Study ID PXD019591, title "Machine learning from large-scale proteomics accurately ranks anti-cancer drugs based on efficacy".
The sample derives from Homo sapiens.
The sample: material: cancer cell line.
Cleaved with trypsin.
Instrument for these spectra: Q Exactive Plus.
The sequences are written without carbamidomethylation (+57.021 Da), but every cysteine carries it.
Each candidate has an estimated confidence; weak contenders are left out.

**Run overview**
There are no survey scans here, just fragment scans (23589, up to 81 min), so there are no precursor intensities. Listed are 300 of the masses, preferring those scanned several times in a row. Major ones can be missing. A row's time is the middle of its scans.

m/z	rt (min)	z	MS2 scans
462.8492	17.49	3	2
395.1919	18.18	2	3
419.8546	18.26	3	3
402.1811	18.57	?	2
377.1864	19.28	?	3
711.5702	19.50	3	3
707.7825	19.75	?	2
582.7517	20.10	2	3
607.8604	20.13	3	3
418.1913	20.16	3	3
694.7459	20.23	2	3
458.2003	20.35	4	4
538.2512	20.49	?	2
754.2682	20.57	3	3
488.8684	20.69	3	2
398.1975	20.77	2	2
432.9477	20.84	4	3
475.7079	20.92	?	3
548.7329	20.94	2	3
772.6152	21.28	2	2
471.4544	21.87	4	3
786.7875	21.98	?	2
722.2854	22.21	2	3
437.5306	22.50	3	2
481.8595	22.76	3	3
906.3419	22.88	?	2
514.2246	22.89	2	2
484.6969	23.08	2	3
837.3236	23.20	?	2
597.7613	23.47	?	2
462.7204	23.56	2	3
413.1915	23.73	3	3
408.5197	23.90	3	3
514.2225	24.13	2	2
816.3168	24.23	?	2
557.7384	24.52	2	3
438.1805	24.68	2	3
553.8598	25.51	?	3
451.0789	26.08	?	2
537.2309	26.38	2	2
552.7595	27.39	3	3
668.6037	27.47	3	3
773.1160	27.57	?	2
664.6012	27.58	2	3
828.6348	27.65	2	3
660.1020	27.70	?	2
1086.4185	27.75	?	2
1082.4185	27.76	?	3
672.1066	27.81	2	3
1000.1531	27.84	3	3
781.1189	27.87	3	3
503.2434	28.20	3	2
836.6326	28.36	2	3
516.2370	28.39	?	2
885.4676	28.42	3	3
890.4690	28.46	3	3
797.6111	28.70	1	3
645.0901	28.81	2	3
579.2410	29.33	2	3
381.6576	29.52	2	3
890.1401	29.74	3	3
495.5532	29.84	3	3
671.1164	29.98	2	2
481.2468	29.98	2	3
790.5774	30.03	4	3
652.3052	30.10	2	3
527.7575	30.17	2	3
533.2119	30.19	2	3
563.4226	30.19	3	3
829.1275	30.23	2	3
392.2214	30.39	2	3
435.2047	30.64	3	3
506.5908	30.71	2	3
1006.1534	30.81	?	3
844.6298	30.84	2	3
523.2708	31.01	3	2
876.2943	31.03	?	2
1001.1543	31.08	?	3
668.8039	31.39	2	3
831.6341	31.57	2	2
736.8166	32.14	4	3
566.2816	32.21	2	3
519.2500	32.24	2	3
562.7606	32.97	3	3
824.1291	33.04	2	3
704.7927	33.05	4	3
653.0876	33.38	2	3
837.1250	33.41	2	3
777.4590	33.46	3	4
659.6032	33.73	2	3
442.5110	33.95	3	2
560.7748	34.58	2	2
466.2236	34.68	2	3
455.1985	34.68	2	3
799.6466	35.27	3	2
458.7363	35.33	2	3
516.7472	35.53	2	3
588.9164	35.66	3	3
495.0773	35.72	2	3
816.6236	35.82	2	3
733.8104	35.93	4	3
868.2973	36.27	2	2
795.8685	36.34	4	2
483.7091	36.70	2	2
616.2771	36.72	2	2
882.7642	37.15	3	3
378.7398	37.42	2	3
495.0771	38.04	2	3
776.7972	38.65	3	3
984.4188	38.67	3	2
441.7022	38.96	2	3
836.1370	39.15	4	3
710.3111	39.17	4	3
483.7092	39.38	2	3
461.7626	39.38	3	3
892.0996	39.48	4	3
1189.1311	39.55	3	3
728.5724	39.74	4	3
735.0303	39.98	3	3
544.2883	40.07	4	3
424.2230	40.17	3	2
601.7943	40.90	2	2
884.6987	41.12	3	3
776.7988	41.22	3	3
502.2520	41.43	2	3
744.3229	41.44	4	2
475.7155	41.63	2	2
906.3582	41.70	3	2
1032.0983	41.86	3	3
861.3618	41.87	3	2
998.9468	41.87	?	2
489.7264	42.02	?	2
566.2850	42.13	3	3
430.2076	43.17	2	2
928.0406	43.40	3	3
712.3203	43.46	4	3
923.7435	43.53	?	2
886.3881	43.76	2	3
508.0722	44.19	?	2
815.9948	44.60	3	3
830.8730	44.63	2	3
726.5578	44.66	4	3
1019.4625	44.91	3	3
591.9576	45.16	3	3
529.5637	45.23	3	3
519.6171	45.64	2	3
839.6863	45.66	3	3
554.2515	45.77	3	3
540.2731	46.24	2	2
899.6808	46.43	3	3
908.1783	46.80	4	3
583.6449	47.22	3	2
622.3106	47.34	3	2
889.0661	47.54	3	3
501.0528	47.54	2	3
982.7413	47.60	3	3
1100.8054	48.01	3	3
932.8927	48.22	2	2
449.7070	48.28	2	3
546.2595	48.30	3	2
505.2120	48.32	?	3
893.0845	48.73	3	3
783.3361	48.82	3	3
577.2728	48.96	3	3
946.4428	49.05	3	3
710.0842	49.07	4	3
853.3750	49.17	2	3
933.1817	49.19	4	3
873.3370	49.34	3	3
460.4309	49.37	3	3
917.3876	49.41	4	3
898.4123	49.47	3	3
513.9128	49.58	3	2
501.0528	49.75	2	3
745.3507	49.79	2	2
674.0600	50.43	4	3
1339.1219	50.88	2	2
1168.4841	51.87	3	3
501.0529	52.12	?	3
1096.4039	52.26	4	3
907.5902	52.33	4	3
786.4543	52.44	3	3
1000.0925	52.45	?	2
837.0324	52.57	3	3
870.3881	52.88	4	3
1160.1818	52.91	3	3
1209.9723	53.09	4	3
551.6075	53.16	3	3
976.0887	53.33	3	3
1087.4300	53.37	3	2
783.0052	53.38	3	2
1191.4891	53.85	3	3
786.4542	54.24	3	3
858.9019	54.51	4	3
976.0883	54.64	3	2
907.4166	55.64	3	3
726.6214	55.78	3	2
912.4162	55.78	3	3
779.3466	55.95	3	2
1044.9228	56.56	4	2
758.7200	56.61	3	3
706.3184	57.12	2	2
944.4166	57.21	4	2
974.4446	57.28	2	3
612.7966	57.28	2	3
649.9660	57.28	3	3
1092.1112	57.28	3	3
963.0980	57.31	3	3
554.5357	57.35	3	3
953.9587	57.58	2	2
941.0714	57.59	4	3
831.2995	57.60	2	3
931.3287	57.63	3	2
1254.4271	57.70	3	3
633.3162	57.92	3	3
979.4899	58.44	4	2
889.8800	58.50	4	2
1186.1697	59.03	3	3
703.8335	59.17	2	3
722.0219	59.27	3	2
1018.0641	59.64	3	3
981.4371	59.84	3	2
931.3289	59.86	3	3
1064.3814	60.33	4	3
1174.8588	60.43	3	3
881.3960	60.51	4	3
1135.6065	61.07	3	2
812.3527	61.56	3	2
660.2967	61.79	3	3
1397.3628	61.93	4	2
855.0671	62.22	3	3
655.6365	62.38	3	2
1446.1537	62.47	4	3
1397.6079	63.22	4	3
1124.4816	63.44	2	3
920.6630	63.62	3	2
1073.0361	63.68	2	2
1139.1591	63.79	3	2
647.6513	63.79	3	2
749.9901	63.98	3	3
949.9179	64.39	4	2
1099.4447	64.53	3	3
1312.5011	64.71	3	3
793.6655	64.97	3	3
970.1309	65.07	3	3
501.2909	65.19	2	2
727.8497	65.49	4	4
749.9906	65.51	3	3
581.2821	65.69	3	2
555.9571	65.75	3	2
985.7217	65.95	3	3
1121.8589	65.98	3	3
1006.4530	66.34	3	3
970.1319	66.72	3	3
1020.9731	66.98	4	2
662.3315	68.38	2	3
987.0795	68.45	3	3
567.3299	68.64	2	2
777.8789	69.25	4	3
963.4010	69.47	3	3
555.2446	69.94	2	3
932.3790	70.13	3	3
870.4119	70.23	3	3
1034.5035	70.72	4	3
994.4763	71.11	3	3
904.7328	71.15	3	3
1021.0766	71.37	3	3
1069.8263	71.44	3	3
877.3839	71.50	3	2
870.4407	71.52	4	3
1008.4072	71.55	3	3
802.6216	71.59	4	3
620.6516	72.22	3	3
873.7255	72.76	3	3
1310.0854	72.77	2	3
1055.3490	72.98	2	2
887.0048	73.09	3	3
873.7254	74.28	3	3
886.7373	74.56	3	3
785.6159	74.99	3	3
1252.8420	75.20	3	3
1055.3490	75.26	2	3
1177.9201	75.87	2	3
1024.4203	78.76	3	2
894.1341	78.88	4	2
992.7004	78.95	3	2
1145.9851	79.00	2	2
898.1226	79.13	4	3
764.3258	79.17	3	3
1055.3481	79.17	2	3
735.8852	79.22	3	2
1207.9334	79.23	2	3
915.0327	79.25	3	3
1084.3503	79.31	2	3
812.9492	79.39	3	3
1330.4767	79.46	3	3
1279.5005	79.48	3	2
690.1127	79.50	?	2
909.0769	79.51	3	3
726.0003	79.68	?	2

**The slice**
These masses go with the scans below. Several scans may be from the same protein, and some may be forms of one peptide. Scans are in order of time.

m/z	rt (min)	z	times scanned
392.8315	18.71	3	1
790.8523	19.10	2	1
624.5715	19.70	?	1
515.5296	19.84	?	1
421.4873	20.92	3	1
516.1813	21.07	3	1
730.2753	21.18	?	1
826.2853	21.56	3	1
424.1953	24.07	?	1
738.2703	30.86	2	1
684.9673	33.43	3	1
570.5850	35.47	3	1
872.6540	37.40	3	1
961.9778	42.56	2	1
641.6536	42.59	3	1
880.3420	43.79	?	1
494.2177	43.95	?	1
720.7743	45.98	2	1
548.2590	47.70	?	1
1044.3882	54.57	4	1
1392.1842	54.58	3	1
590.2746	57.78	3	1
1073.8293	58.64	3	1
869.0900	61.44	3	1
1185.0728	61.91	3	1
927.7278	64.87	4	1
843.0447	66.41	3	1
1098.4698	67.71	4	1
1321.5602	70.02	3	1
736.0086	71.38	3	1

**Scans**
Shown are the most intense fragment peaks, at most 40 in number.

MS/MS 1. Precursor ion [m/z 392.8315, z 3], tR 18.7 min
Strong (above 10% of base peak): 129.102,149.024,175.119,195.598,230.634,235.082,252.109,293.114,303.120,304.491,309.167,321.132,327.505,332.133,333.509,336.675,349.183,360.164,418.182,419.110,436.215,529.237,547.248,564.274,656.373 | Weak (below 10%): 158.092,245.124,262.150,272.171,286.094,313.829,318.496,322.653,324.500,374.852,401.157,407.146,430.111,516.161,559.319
Fragment matches: 175.12 -> y1+ | 262.15 -> y2+ | 349.18 -> y3+ | 436.22 -> y4+ | 564.27 -> y5+ | 252.11 -> b2+ | 419.11 -> b3+ | 516.16 -> b4+ | 158.09 -> y1-NH3+ | 245.12 -> y2-NH3+ | 547.25 -> y5-NH3+ | 322.65 -> y6-NH3++ | 235.08 -> b2-NH3+ | 321.13 -> b3-H3PO4+ | 418.18 -> b4-H3PO4+
Candidates:
* NHS[+79.9663]PPQSSSR | firm

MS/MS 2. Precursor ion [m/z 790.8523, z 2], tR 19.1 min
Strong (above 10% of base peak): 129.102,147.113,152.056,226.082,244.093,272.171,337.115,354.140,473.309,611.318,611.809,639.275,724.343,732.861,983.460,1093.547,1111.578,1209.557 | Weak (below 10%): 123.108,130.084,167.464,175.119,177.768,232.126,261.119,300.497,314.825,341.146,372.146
Fragment matches: 147.11 -> y1+ | 473.31 -> y4+ | 983.46 -> y8+ | 1209.56 -> y10+ | 244.09 -> b2+ | 372.15 -> b3+ | 129.10 -> y1-H2O+ | 130.08 -> y1-NH3+ | 1111.58 -> y10-H3PO4+ | 226.08 -> b2-H2O+ | 354.14 -> b3-H2O+ | 341.15 -> int. PEN
Candidates:
* ENQPENSQT[+79.9663]PTKK | fair
* ENQPENS[+79.9663]QTPTKK | speculative
The doubt is over which residue is modified.

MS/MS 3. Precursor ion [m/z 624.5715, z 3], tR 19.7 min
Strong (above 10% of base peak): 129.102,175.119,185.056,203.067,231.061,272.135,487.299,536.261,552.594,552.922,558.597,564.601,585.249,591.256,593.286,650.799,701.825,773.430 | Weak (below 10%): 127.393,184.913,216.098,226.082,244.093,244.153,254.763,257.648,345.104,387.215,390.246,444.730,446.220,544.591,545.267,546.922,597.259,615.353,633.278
Fragment matches: 175.12 -> y1+ | 390.25 -> y3+ | 487.30 -> y4+ | 244.15 -> y4++ | 615.35 -> y5+ | 773.43 -> y7+ | 387.22 -> y7++ | 444.73 -> y8++ | 585.25 -> y10++ | 231.06 -> b2+ | 345.10 -> b3+ | 536.26 -> y10-H3PO4++ | 593.29 -> y11-H3PO4++ | 650.80 -> y12-H3PO4++ | 203.07 -> a2+
Candidates:
* DDNEDNS[+79.9663]NDGTQPSKR | firm

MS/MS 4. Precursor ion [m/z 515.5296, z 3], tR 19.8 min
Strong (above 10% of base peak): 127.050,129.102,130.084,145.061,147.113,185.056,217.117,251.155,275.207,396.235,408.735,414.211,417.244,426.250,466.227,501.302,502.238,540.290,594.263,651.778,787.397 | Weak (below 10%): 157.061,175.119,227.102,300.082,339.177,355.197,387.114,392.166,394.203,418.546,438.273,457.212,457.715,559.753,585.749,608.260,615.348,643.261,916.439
Fragment matches: 147.11 -> y1+ | 275.21 -> y2+ | 501.30 -> y4+ | 251.16 -> y4++ | 615.35 -> y5+ | 787.40 -> y7+ | 394.20 -> y7++ | 916.44 -> y8+ | 502.24 -> y9++ | 559.75 -> y10++ | 643.26 -> y11++ | 145.06 -> b2+ | 129.10 -> y1-H2O+ | 130.08 -> y1-NH3+ | 594.26 -> y11-H3PO4++ | 651.78 -> y12-H3PO4++ | 127.05 -> b2-H2O+ | 227.10 -> int. PE | 355.20 -> int. PEK
Candidates:
* GSDS[+79.9663]DSEGDNPEKK | firm

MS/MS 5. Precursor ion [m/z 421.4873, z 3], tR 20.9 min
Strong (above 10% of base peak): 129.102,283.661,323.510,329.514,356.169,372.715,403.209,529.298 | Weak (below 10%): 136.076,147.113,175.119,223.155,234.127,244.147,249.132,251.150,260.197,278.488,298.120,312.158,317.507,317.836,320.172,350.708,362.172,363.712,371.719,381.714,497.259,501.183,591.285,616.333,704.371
Fragment matches: no assignments
Candidates: none found

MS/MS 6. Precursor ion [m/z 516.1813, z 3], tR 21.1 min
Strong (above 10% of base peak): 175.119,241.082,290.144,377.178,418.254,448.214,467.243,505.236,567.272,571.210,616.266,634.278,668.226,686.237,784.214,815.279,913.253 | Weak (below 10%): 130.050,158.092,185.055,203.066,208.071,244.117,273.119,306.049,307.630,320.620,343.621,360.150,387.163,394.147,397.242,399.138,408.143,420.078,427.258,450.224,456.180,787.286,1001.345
Fragment matches: 175.12 -> y1+ | 290.14 -> y2+ | 377.18 -> y3+ | 448.21 -> y4+ | 505.24 -> y5+ | 634.28 -> y6+ | 387.16 -> b3+ | 784.21 -> b6+ | 913.25 -> b7+ | 158.09 -> y1-NH3+ | 273.12 -> y2-NH3+ | 360.15 -> y3-NH3+ | 244.12 -> y5-H2O++ | 616.27 -> y6-H2O+ | 571.21 -> b5-H3PO4+ | 686.24 -> b6-H3PO4+ | 343.62 -> b6-H3PO4++ | 815.28 -> b7-H3PO4+ | 408.14 -> b7-H3PO4++ | 1001.35 -> b9-H3PO4+ | 203.07 -> a2+
Candidates:
* DDRDS[+79.9663]DEEGASDR | firm

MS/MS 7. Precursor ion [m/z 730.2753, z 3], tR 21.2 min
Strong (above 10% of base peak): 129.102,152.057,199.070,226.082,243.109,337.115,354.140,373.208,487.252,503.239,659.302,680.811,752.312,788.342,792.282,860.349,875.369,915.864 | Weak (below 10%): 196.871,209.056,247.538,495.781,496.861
Fragment matches: 373.21 -> y3+ | 487.25 -> y4+ | 659.30 -> y6+ | 788.34 -> y7+ | 875.37 -> y8+ | 129.10 -> y1-H2O+ | 752.31 -> y15-H3PO4++ | 860.35 -> y17-H3PO4++ | 226.08 -> b2-H2O+ | 354.14 -> b3-H2O+ | 243.11 -> int. NQ
Candidates:
* ENQSEGKGSDS[+79.9663]DSEGDNPEK | tentative
* ENQSEGKGS[+79.9663]DSDSEGDNPEK | tentative
The doubt is over which residue is modified.

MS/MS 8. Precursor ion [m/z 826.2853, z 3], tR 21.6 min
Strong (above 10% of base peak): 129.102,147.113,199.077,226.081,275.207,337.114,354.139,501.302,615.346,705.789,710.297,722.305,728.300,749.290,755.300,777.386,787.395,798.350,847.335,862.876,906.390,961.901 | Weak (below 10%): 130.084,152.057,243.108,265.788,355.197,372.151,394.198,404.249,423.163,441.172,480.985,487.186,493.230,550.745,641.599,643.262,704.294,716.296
Fragment matches: 147.11 -> y1+ | 275.21 -> y2+ | 404.25 -> y3+ | 501.30 -> y4+ | 615.35 -> y5+ | 787.40 -> y7+ | 394.20 -> y7++ | 372.15 -> b3+ | 129.10 -> y1-H2O+ | 130.08 -> y1-NH3+ | 493.23 -> y9-H3PO4++ | 550.75 -> y10-H3PO4++ | 226.08 -> b2-H2O+ | 354.14 -> b3-H2O+ | 441.17 -> b4-H2O+ | 355.20 -> int. PEK
Candidates:
* ENQSEGKGS[+79.9663]DS[+79.9663]DS[+79.9663]EGDNPEKK | speculative
* ENQS[+79.9663]EGKGS[+79.9663]DSDS[+79.9663]EGDNPEKK | speculative
* ENQS[+79.9663]EGKGSDS[+79.9663]DS[+79.9663]EGDNPEKK | speculative
The doubt is over which residue is modified.

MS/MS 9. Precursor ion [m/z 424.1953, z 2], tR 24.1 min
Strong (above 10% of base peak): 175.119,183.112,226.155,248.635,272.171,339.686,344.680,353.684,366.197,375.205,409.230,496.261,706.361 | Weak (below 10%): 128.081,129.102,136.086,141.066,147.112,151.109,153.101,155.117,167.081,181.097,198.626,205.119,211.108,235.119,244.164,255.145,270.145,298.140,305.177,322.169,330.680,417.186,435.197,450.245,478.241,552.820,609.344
Fragment matches: 175.12 -> y1+ | 272.17 -> y2+ | 409.23 -> y3+ | 496.26 -> y4+ | 248.64 -> y4++ | 609.34 -> y5+ | 305.18 -> y5++ | 255.15 -> y2-NH3+ | 339.69 -> y6-H3PO4++ | 141.07 -> b2-H3PO4+ | 478.24 -> b5-H3PO4+ | 375.21 -> precursor-H3PO4++ | 235.12 -> int. HP
Candidates:
* AS[+79.9663]LSHPR | firm

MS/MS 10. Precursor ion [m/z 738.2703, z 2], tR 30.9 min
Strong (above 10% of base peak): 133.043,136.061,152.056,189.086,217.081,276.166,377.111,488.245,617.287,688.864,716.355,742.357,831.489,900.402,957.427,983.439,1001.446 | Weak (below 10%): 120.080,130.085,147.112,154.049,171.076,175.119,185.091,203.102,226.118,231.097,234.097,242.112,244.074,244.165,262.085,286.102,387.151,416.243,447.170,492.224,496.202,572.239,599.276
Fragment matches: 175.12 -> y1+ | 276.17 -> y2+ | 488.25 -> y4+ | 617.29 -> y5+ | 716.36 -> y6+ | 217.08 -> b2+ | 377.11 -> b3+ | 599.28 -> y5-H2O+ | 900.40 -> y8-H3PO4+ | 1001.45 -> y9-H3PO4+ | 189.09 -> a2+ | 244.07 -> int. CT-H2O | 262.09 -> int. CT | 133.04 -> imm C(cam)
Candidates:
* SECTS[+79.9663]DVEPDTR | firm

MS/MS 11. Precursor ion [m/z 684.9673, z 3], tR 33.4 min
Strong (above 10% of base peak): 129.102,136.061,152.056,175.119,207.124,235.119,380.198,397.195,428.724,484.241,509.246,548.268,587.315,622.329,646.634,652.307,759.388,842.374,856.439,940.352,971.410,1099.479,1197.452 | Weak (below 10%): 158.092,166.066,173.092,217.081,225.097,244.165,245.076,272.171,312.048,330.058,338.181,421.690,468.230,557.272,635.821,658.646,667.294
Fragment matches: 175.12 -> y1+ | 338.18 -> y2+ | 509.25 -> y4+ | 622.33 -> y5+ | 759.39 -> y6+ | 380.20 -> y6++ | 856.44 -> y7+ | 428.72 -> y7++ | 557.27 -> y9++ | 940.35 -> b9+ | 1197.45 -> b11+ | 158.09 -> y1-NH3+ | 484.24 -> y8-NH3++ | 548.27 -> y9-H2O++ | 397.20 -> b4-H3PO4+ | 468.23 -> b5-H3PO4+ | 842.37 -> b9-H3PO4+ | 421.69 -> b9-H3PO4++ | 971.41 -> b10-H3PO4+ | 1099.48 -> b11-H3PO4+ | 667.29 -> b13-H3PO4++ | 652.31 -> precursor-H3PO4+++ | 173.09 -> int. AT | 207.12 -> int. PH-CO | 217.08 -> int. DE-CO | 235.12 -> int. PH | 245.08 -> int. DE
Candidates:
* GRNS[+79.9663]ATSADEQPHIGNYR | good
* GRNSATS[+79.9663]ADEQPHIGNYR | speculative
* GRNSAT[+79.9663]SADEQPHIGNYR | speculative
The doubt is over which residue is modified.

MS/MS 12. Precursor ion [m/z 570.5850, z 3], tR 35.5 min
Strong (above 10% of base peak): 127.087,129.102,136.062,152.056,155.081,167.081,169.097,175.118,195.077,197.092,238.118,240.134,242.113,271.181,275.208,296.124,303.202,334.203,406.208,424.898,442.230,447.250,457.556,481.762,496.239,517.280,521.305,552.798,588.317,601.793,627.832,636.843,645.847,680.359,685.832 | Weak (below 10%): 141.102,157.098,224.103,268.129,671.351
Fragment matches: 175.12 -> y1+ | 271.18 -> y4++ | 496.24 -> y8++ | 155.08 -> b2+ | 242.11 -> b3+ | 334.20 -> y6-H3PO4++ | 447.25 -> y8-H3PO4++ | 601.79 -> y11-H3PO4++ | 685.83 -> y13-H3PO4++ | 224.10 -> b3-H2O+ | 127.09 -> a2+ | 240.13 -> int. PAA
Candidates:
* GPSPAAAS[+79.9663]PEGS[+79.9663]PLRR | good
* GPS[+79.9663]PAAASPEGS[+79.9663]PLRR | speculative
The doubt is over which residue is modified.

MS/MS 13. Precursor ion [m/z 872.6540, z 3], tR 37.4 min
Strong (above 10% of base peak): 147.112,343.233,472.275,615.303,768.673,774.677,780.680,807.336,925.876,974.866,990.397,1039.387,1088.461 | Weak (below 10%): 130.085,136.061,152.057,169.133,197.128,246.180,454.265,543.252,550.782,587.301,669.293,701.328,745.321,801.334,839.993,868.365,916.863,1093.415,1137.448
Fragment matches: 147.11 -> y1+ | 246.18 -> y2+ | 343.23 -> y3+ | 472.28 -> y4+ | 587.30 -> y5+ | 550.78 -> y9++ | 615.30 -> y10++ | 701.33 -> y12++ | 543.25 -> b5+ | 130.09 -> y1-NH3+ | 454.27 -> y4-H2O+ | 669.29 -> b7-H3PO4+ | 839.99 -> precursor-H3PO4+++
Candidates:
* GEAERGS[+79.9663]GGS[+79.9663]S[+79.9663]GDELREDDEPVK | good

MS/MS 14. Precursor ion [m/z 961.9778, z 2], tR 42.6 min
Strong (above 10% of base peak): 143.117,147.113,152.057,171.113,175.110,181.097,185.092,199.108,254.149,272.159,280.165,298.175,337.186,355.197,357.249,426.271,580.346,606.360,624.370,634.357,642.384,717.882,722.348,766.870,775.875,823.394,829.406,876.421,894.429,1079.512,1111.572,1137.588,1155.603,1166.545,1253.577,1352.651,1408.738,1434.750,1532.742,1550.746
Fragment matches: 147.11 -> y1+ | 357.25 -> y3+ | 722.35 -> y6+ | 823.39 -> y7+ | 894.43 -> y8+ | 1079.51 -> y10+ | 1166.55 -> y11+ | 1253.58 -> y12+ | 1352.65 -> y13+ | 1550.75 -> y15+ | 775.88 -> y15++ | 171.11 -> b2+ | 272.16 -> b3+ | 426.27 -> y4-H3PO4+ | 624.37 -> y6-H3PO4+ | 876.42 -> y8-H2O+ | 1155.60 -> y12-H3PO4+ | 1532.74 -> y15-H2O+ | 766.87 -> y15-H2O++ | 254.15 -> b3-H2O+ | 355.20 -> b4-H2O+ | 143.12 -> a2+ | 181.10 -> int. TP-H2O | 199.11 -> int. TP | 280.17 -> int. PTV-H2O | 298.18 -> int. PTV
Candidates:
* AVTTPTVSSGQATPTS[+79.9663]PIK | good

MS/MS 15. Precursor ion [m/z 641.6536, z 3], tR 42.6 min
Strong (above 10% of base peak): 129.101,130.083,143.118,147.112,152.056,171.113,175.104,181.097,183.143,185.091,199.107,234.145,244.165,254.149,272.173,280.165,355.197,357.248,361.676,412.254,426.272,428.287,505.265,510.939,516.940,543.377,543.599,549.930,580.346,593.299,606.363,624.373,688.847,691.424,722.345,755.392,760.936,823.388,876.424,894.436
The same neutral mass as scan 14, in a different charge state and at about the same time. The peaks in common include scan 14's b2+, y1+, y3+, y6+, y7+ and y8+.
Fragment matches: 147.11 -> y1+ | 357.25 -> y3+ | 722.35 -> y6+ | 361.68 -> y6++ | 823.39 -> y7+ | 894.44 -> y8+ | 171.11 -> b2+ | 129.10 -> y1-H2O+ | 426.27 -> y4-H3PO4+ | 624.37 -> y6-H3PO4+ | 876.42 -> y8-H2O+ | 254.15 -> b3-H2O+ | 355.20 -> b4-H2O+ | 143.12 -> a2+ | 244.17 -> a3+ | 181.10 -> int. TP-H2O | 199.11 -> int. TP
Candidates:
* AVTTPTVSSGQATPTS[+79.9663]PIK | good

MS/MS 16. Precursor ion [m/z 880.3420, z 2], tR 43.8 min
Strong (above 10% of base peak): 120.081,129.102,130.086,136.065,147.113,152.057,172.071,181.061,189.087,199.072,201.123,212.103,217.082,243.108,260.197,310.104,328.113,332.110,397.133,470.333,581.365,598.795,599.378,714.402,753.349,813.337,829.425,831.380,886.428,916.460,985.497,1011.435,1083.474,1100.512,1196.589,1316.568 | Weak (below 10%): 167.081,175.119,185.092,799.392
Fragment matches: 147.11 -> y1+ | 260.20 -> y2+ | 470.33 -> y4+ | 599.38 -> y5+ | 714.40 -> y6+ | 829.43 -> y7+ | 916.46 -> y8+ | 217.08 -> b2+ | 129.10 -> y1-H2O+ | 130.09 -> y1-NH3+ | 581.37 -> y5-H2O+ | 1100.51 -> y10-H3PO4+ | 199.07 -> b2-H2O+ | 328.11 -> b3-H2O+ | 189.09 -> a2+ | 332.11 -> int. SED
Candidates:
* ESESEDS[+79.9663]SDDEPLIK | good

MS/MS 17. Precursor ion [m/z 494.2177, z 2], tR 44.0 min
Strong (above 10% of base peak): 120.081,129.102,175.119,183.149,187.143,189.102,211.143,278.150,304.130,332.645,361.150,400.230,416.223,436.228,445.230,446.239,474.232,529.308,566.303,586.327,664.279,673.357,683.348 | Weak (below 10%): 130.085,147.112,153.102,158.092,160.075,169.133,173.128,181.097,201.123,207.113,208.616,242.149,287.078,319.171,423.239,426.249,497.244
Fragment matches: 175.12 -> y1+ | 400.23 -> y3+ | 586.33 -> y5+ | 673.36 -> y6+ | 158.09 -> y1-NH3+ | 304.13 -> b3-H3PO4+ | 287.08 -> a2+ | 445.23 -> precursor-H3PO4++ | 120.08 -> imm F
Candidates:
* FS[+79.9663]SSVPQR | firm

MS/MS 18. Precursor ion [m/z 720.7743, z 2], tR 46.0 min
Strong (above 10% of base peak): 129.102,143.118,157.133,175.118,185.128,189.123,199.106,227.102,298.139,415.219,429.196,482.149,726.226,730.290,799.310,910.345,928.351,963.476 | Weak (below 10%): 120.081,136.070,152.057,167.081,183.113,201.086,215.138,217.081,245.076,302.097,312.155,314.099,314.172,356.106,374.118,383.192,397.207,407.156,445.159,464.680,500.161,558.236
Fragment matches: 189.12 -> y2+ | 415.22 -> y4+ | 185.13 -> b2+ | 314.17 -> b3+ | 429.20 -> b4+ | 558.24 -> b5+ | 730.29 -> b7+ | 397.21 -> y4-H2O+ | 799.31 -> b8-H3PO4+ | 928.35 -> b9-H3PO4+ | 157.13 -> a2+ | 199.11 -> int. EP-CO | 201.09 -> int. AE | 217.08 -> int. ED-CO | 227.10 -> int. EP | 245.08 -> int. ED | 298.14 -> int. PEA | 302.10 -> int. DEG | 356.11 -> int. EDE-H2O | 374.12 -> int. EDE | 445.16 -> int. AEDE
Candidates:
* LAEDEGDS[+79.9663]EPEAV | firm

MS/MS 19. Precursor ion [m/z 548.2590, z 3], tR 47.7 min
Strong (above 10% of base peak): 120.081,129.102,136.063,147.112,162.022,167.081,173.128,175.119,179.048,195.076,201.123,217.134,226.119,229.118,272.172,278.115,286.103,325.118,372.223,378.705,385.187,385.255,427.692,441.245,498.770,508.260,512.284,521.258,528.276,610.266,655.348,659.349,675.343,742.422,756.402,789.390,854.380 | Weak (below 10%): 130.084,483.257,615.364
Fragment matches: 147.11 -> y1+ | 372.22 -> y3+ | 610.27 -> y5+ | 854.38 -> y7+ | 427.69 -> y7++ | 528.28 -> b5+ | 675.34 -> b6+ | 789.39 -> b7+ | 129.10 -> y1-H2O+ | 130.08 -> y1-NH3+ | 441.25 -> y4-H3PO4+ | 512.28 -> y5-H3PO4+ | 659.35 -> y6-H3PO4+ | 756.40 -> y7-H3PO4+ | 378.71 -> y7-H3PO4++ | 201.12 -> int. VE-CO | 226.12 -> int. PQ | 229.12 -> int. VE | 120.08 -> imm F
Candidates:
* KVEGNFNPFAS[+79.9663]PQK | firm

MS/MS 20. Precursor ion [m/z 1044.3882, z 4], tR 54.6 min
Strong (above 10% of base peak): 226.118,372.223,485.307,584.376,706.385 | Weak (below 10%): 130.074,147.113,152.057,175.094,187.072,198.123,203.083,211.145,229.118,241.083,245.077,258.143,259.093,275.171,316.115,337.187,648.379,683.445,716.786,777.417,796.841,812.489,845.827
Fragment matches: 147.11 -> y1+ | 275.17 -> y2+ | 372.22 -> y3+ | 485.31 -> y4+ | 584.38 -> y5+ | 683.45 -> y6+ | 812.49 -> y7+ | 203.08 -> b2+ | 258.14 -> y2-NH3+ | 187.07 -> int. GE | 198.12 -> int. PQ-CO | 211.15 -> int. IP | 226.12 -> int. PQ | 229.12 -> int. EV | 241.08 -> int. EE-H2O | 245.08 -> int. ED | 259.09 -> int. EE | 316.12 -> int. GEE
Candidates:
* MAPPPKEVEEDS[+79.9663]EDEEMSEDEEDDS[+79.9663]S[+79.9663]GEEVVIPQK | speculative
* MAPPPKEVEEDS[+79.9663]EDEEMS[+79.9663]EDEEDDSS[+79.9663]GEEVVIPQK | speculative
* MAPPPKEVEEDSEDEEMS[+79.9663]EDEEDDS[+79.9663]S[+79.9663]GEEVVIPQK | speculative
* MAPPPKEVEEDS[+79.9663]EDEEMS[+79.9663]EDEEDDS[+79.9663]SGEEVVIPQK | speculative
The doubt is over which residue is modified.

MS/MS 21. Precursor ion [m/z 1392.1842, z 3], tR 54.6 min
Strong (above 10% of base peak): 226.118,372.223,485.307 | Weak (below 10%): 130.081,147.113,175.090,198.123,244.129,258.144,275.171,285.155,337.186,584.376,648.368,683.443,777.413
Fragment matches: 147.11 -> y1+ | 275.17 -> y2+ | 372.22 -> y3+ | 485.31 -> y4+ | 584.38 -> y5+ | 683.44 -> y6+ | 258.14 -> y2-NH3+ | 175.09 -> a2+ | 198.12 -> int. PQ-CO | 226.12 -> int. PQ | 648.37 -> int. PPPKEV
Candidates:
* MAPPPKEVEEDS[+79.9663]EDEEMSEDEEDDS[+79.9663]S[+79.9663]GEEVVIPQK | speculative
* MAPPPKEVEEDS[+79.9663]EDEEMS[+79.9663]EDEEDDSS[+79.9663]GEEVVIPQK | speculative
* MAPPPKEVEEDSEDEEMS[+79.9663]EDEEDDS[+79.9663]S[+79.9663]GEEVVIPQK | speculative
* MAPPPKEVEEDS[+79.9663]EDEEMS[+79.9663]EDEEDDS[+79.9663]SGEEVVIPQK | speculative
The doubt is over which residue is modified.

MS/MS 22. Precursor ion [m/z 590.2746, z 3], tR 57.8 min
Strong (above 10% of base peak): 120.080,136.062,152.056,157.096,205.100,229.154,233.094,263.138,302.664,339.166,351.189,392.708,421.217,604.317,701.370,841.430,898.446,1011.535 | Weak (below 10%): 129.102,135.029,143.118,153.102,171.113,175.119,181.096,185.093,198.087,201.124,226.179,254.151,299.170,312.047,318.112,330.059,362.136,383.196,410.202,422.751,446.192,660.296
Fragment matches: 175.12 -> y1+ | 604.32 -> y5+ | 302.66 -> y5++ | 701.37 -> y6+ | 351.19 -> y6++ | 233.09 -> b2+ | 362.14 -> b3+ | 660.30 -> b7+ | 392.71 -> y7-H3PO4++ | 841.43 -> y8-H3PO4+ | 421.22 -> y8-H3PO4++ | 898.45 -> y9-H3PO4+ | 1011.54 -> y10-H3PO4+ | 205.10 -> a2+ | 143.12 -> int. GI-CO | 171.11 -> int. GI | 299.17 -> int. GIGA | 318.11 -> int. MEG | 120.08 -> imm F
Candidates:
* TMEGIGAIGGT[+79.9663]PPAFNR | firm

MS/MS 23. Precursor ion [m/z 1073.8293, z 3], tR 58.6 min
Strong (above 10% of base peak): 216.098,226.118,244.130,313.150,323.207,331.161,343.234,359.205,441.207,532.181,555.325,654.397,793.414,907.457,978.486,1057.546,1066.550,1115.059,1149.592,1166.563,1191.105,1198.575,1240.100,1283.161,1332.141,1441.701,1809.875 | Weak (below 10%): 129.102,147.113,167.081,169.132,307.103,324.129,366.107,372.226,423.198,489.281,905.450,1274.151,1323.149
Fragment matches: 147.11 -> y1+ | 343.23 -> y3+ | 793.41 -> y7+ | 907.46 -> y8+ | 978.49 -> y9+ | 1166.56 -> y11+ | 1441.70 -> y13+ | 1809.88 -> y17+ | 905.45 -> y17++ | 1066.55 -> y20++ | 1198.58 -> y22++ | 244.13 -> b3+ | 331.16 -> b4+ | 129.10 -> y1-H2O+ | 1057.55 -> y20-H2O++ | 1149.59 -> y22-H3PO4++ | 1240.10 -> y23-H3PO4++ | 1332.14 -> y25-H3PO4++ | 226.12 -> b3-H2O+ | 313.15 -> b4-H2O+ | 441.21 -> b5-H2O+ | 216.10 -> int. SQ | 323.21 -> int. PPK | 366.11 -> int. PST[+79.9663]
Candidates:
* GSVSQPST[+79.9663]PS[+79.9663]PPKPTGIFQTSANSSFEPVK | good

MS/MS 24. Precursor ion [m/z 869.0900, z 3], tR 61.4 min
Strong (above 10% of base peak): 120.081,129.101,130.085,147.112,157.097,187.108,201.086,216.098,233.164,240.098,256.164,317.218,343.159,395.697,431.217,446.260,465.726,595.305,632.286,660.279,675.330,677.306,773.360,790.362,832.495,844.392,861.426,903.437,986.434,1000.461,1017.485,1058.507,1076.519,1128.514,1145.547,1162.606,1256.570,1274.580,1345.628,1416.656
Fragment matches: 147.11 -> y1+ | 317.22 -> y3+ | 446.26 -> y4+ | 675.33 -> y6+ | 790.36 -> y7+ | 903.44 -> y8+ | 1017.49 -> y9+ | 1145.55 -> y10+ | 1274.58 -> y11+ | 1345.63 -> y12+ | 1416.66 -> y13+ | 677.31 -> b6+ | 861.43 -> b8+ | 1076.52 -> b10+ | 129.10 -> y1-H2O+ | 130.09 -> y1-NH3+ | 1000.46 -> y9-NH3+ | 1128.51 -> y10-NH3+ | 1256.57 -> y11-H2O+ | 660.28 -> b6-NH3+ | 773.36 -> b7-NH3+ | 844.39 -> b8-NH3+ | 1058.51 -> b10-H2O+ | 233.16 -> a2+ | 201.09 -> int. AE | 216.10 -> int. SQ | 256.16 -> int. AAL | 343.16 -> int. NLD | 120.08 -> imm F
Candidates:
* LFNCAALASQIAAEQNLDNDEGLK | firm

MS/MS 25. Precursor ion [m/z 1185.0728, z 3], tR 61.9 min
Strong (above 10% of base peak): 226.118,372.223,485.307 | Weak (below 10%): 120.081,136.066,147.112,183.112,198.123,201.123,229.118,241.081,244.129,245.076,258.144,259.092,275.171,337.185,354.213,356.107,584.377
Fragment matches: 147.11 -> y1+ | 275.17 -> y2+ | 372.22 -> y3+ | 485.31 -> y4+ | 584.38 -> y5+ | 229.12 -> b2+ | 258.14 -> y2-NH3+ | 354.21 -> y3-H2O+ | 201.12 -> a2+ | 198.12 -> int. PQ-CO | 226.12 -> int. PQ | 241.08 -> int. EE-H2O | 245.08 -> int. ED | 259.09 -> int. EE
Candidates:
* EVEEDS[+79.9663]EDEEMSEDEEDDS[+79.9663]S[+79.9663]GEEVVIPQK | speculative
* EVEEDS[+79.9663]EDEEMS[+79.9663]EDEEDDSS[+79.9663]GEEVVIPQK | speculative
* EVEEDSEDEEMS[+79.9663]EDEEDDS[+79.9663]S[+79.9663]GEEVVIPQK | speculative
* EVEEDS[+79.9663]EDEEMS[+79.9663]EDEEDDS[+79.9663]SGEEVVIPQK | speculative
The doubt is over which residue is modified.

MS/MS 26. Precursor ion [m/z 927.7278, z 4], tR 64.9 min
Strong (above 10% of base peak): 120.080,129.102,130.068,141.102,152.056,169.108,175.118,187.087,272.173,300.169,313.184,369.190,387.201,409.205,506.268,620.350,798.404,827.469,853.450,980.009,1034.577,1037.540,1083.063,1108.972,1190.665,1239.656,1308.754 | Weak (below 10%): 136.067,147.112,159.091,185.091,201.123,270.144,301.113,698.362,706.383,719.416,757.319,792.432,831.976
Fragment matches: 175.12 -> y1+ | 272.17 -> y2+ | 827.47 -> y8+ | 1308.75 -> y13+ | 831.98 -> y16++ | 1239.66 -> y24++ | 300.17 -> b2+ | 387.20 -> b3+ | 1034.58 -> y21-H3PO4++ | 1190.67 -> y24-H3PO4++ | 369.19 -> b3-H2O+ | 185.09 -> int. PS | 201.12 -> int. SL | 301.11 -> int. GQD | 313.18 -> int. PSK | 159.09 -> imm W
Candidates:
* LWSLGQDDMAIPSKPPAAS[+79.9663]PEKPSALLGNSLALPR | good

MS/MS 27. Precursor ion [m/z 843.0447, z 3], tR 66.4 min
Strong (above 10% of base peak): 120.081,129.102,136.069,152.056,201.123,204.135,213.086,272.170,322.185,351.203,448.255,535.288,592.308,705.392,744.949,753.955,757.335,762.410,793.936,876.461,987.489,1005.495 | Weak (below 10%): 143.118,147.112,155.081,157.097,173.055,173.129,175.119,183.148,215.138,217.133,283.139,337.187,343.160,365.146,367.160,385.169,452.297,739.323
Fragment matches: 147.11 -> y1+ | 204.14 -> y2+ | 351.20 -> y3+ | 448.26 -> y4+ | 535.29 -> y5+ | 592.31 -> y6+ | 705.39 -> y7+ | 762.41 -> y8+ | 876.46 -> y9+ | 1005.50 -> y10+ | 201.12 -> b2+ | 129.10 -> y1-H2O+ | 987.49 -> y10-H2O+ | 385.17 -> b4-H3PO4+ | 757.34 -> b8-H3PO4+ | 173.13 -> a2+ | 173.06 -> int. GD | 213.09 -> int. PD | 343.16 -> int. LGDG | 120.08 -> imm F
Candidates:
* SLDS[+79.9663]PTSSPDLGDGLENGLGSPFGK | tentative
* SLDSPTSS[+79.9663]PDLGDGLENGLGSPFGK | speculative
* SLDSPTS[+79.9663]SPDLGDGLENGLGSPFGK | speculative
The doubt is over which residue is modified.

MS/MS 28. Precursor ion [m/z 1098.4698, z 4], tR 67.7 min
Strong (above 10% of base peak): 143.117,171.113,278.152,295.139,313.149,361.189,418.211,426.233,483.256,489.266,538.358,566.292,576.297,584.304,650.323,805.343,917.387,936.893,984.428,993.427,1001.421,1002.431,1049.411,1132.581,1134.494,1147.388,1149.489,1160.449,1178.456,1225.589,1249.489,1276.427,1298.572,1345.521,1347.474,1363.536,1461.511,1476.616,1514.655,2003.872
Fragment matches: 278.15 -> y2+ | 1147.39 -> y9+ | 1276.43 -> y10+ | 1347.47 -> y11+ | 1461.51 -> y12+ | 171.11 -> b2+ | 2003.87 -> b19+ | 1002.43 -> b19++ | 361.19 -> y3-H3PO4+ | 418.21 -> y4-H3PO4+ | 805.34 -> y7-H3PO4+ | 1049.41 -> y9-H3PO4+ | 1178.46 -> y10-H3PO4+ | 1249.49 -> y11-H3PO4+ | 1363.54 -> y12-H3PO4+ | 1476.62 -> y13-H3PO4+ | 936.89 -> b18-H2O++ | 993.43 -> b19-H2O++ | 143.12 -> a2+ | 295.14 -> int. PSQ-H2O | 313.15 -> int. PSQ | 426.23 -> int. LPSQ | 483.26 -> int. PSQLG | 584.30 -> int. PSQLGT
Candidates:
* VASTMTDGANTMIEHDDTLPSQLGTMVINAEDEEEEGT[+79.9663]MK | good

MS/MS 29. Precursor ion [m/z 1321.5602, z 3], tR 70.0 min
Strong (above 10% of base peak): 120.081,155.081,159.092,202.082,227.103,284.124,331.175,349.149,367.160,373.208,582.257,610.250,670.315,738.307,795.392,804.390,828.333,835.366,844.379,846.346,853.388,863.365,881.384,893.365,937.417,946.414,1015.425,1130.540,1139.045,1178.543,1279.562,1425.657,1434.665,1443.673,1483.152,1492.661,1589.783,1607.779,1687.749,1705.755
Fragment matches: 373.21 -> y3+ | 738.31 -> y6+ | 202.08 -> b2+ | 349.15 -> b3+ | 881.38 -> b9+ | 1705.76 -> y15-H3PO4+ | 853.39 -> y15-H3PO4++ | 893.37 -> y15-H2O++ | 946.41 -> y16-H3PO4++ | 1492.66 -> y26-H3PO4++ | 863.37 -> b9-H2O+ | 284.12 -> int. PAD | 610.25 -> int. PEYGY | 670.32 -> int. PADTVW | 120.08 -> imm F | 159.09 -> imm W
Candidates:
* SNFSSGPGFPEYGYPADTVWPAMEQVS[+79.9663]SRPTS[+79.9663]PEK | speculative
* SNFSSGPGFPEYGYPADTVWPAMEQVSS[+79.9663]RPTS[+79.9663]PEK | speculative
The doubt is over which residue is modified.

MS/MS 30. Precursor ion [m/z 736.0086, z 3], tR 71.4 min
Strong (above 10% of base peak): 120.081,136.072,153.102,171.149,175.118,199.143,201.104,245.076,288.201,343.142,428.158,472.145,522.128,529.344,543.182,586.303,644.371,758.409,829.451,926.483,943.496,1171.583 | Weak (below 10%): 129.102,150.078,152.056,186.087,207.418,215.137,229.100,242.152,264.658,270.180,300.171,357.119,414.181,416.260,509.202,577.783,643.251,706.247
Fragment matches: 175.12 -> y1+ | 288.20 -> y2+ | 416.26 -> y3+ | 529.34 -> y4+ | 644.37 -> y5+ | 758.41 -> y6+ | 829.45 -> y7+ | 943.50 -> y8+ | 1171.58 -> y10+ | 586.30 -> y10++ | 199.14 -> b2+ | 270.18 -> b3+ | 577.78 -> y10-NH3++ | 171.15 -> a2+ | 186.09 -> int. NA | 201.10 -> int. MP-CO | 229.10 -> int. MP | 343.14 -> int. PMN | 357.12 -> int. LY[+79.9663] | 414.18 -> int. PMNA | 428.16 -> int. ALY[+79.9663] | 472.15 -> int. LY[+79.9663]D | 522.13 -> int. Y[+79.9663]DY | 543.18 -> int. ALY[+79.9663]D | 643.25 -> int. PMNAND
Candidates:
* VVALY[+79.9663]DYMPMNANDLQLR | tentative
* VVALYDY[+79.9663]MPMNANDLQLR | tentative
The doubt is over which residue is modified.

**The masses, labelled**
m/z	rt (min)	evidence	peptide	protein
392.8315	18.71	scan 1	NHS[+79.9663]PPQSSSR	RBM26
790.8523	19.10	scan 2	ENQPENSQT[+79.9663]PTKK (site uncertain)	CDC20
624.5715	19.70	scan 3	DDNEDNS[+79.9663]NDGTQPSKR	PHF10
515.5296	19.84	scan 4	GSDS[+79.9663]DSEGDNPEKK	VPS4A
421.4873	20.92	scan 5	unlabelled	-
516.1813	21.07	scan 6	DDRDS[+79.9663]DEEGASDR	DDX54
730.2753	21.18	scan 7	ENQSEGKGSDS[+79.9663]DSEGDNPEK (site uncertain)	VPS4A
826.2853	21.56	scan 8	ENQSEGKGS[+79.9663]DS[+79.9663]DS[+79.9663]EGDNPEKK (site uncertain)	VPS4A
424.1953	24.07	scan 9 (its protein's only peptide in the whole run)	AS[+79.9663]LSHPR	GRN (rests on one peptide)
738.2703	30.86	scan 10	SECTS[+79.9663]DVEPDTR	DDX54
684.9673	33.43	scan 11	GRNS[+79.9663]ATSADEQPHIGNYR (site uncertain)	MARK2
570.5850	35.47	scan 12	GPSPAAAS[+79.9663]PEGS[+79.9663]PLRR (site uncertain)	GMIP
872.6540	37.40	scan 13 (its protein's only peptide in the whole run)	GEAERGS[+79.9663]GGS[+79.9663]S[+79.9663]GDELREDDEPVK	HDGFL2 (rests on one peptide)
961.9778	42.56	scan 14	AVTTPTVSSGQATPTS[+79.9663]PIK	PPP1R12A
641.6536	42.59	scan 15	AVTTPTVSSGQATPTS[+79.9663]PIK	PPP1R12A
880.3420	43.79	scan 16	ESESEDS[+79.9663]SDDEPLIK	DEK
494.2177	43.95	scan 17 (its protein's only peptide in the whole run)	FS[+79.9663]SSVPQR	NRK (rests on one peptide)
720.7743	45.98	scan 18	LAEDEGDS[+79.9663]EPEAV	BAZ1B
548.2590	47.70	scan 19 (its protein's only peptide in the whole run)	KVEGNFNPFAS[+79.9663]PQK	ILRUN (rests on one peptide)
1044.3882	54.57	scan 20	MAPPPKEVEEDS[+79.9663]EDEEMSEDEEDDS[+79.9663]S[+79.9663]GEEVVIPQK (only a guess)	NCL, if the peptide is right
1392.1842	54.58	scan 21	MAPPPKEVEEDS[+79.9663]EDEEMSEDEEDDS[+79.9663]S[+79.9663]GEEVVIPQK (only a guess)	NCL, if the peptide is right
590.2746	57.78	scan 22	TMEGIGAIGGT[+79.9663]PPAFNR	NONO
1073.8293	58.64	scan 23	GSVSQPST[+79.9663]PS[+79.9663]PPKPTGIFQTSANSSFEPVK	SEC16A
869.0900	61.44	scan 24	LFNCAALASQIAAEQNLDNDEGLK	PDCD6IP
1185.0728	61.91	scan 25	EVEEDS[+79.9663]EDEEMSEDEEDDS[+79.9663]S[+79.9663]GEEVVIPQK (only a guess)	NCL, if the peptide is right
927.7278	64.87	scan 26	LWSLGQDDMAIPSKPPAAS[+79.9663]PEKPSALLGNSLALPR	DENND1A
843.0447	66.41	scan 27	SLDS[+79.9663]PTSSPDLGDGLENGLGSPFGK (site uncertain)	a variant or close relative of GMIP
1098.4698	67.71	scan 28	VASTMTDGANTMIEHDDTLPSQLGTMVINAEDEEEEGT[+79.9663]MK	STK4
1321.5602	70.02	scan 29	SNFSSGPGFPEYGYPADTVWPAMEQVS[+79.9663]SRPTS[+79.9663]PEK (only a guess)	SEC16A, if the peptide is right
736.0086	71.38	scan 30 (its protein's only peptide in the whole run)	VVALY[+79.9663]DYMPMNANDLQLR (site uncertain)	BTK (rests on one peptide)

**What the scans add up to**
- Scans 4, 7 and 8: 3 peptides of Vacuolar protein sorting-associated protein 4A (VPS4A, Q9UN37). These scans cover residues 87-107 of its 437 residues.
- Scans 6 and 10: 2 peptides of ATP-dependent RNA helicase DDX54 (DDX54, Q8TDD1). These scans cover residues 71-82 and 778-790 of its 881 residues.
- Scans 12 and 27: 2 peptides of GEM-interacting protein (GMIP, Q9P107) or of its close relatives.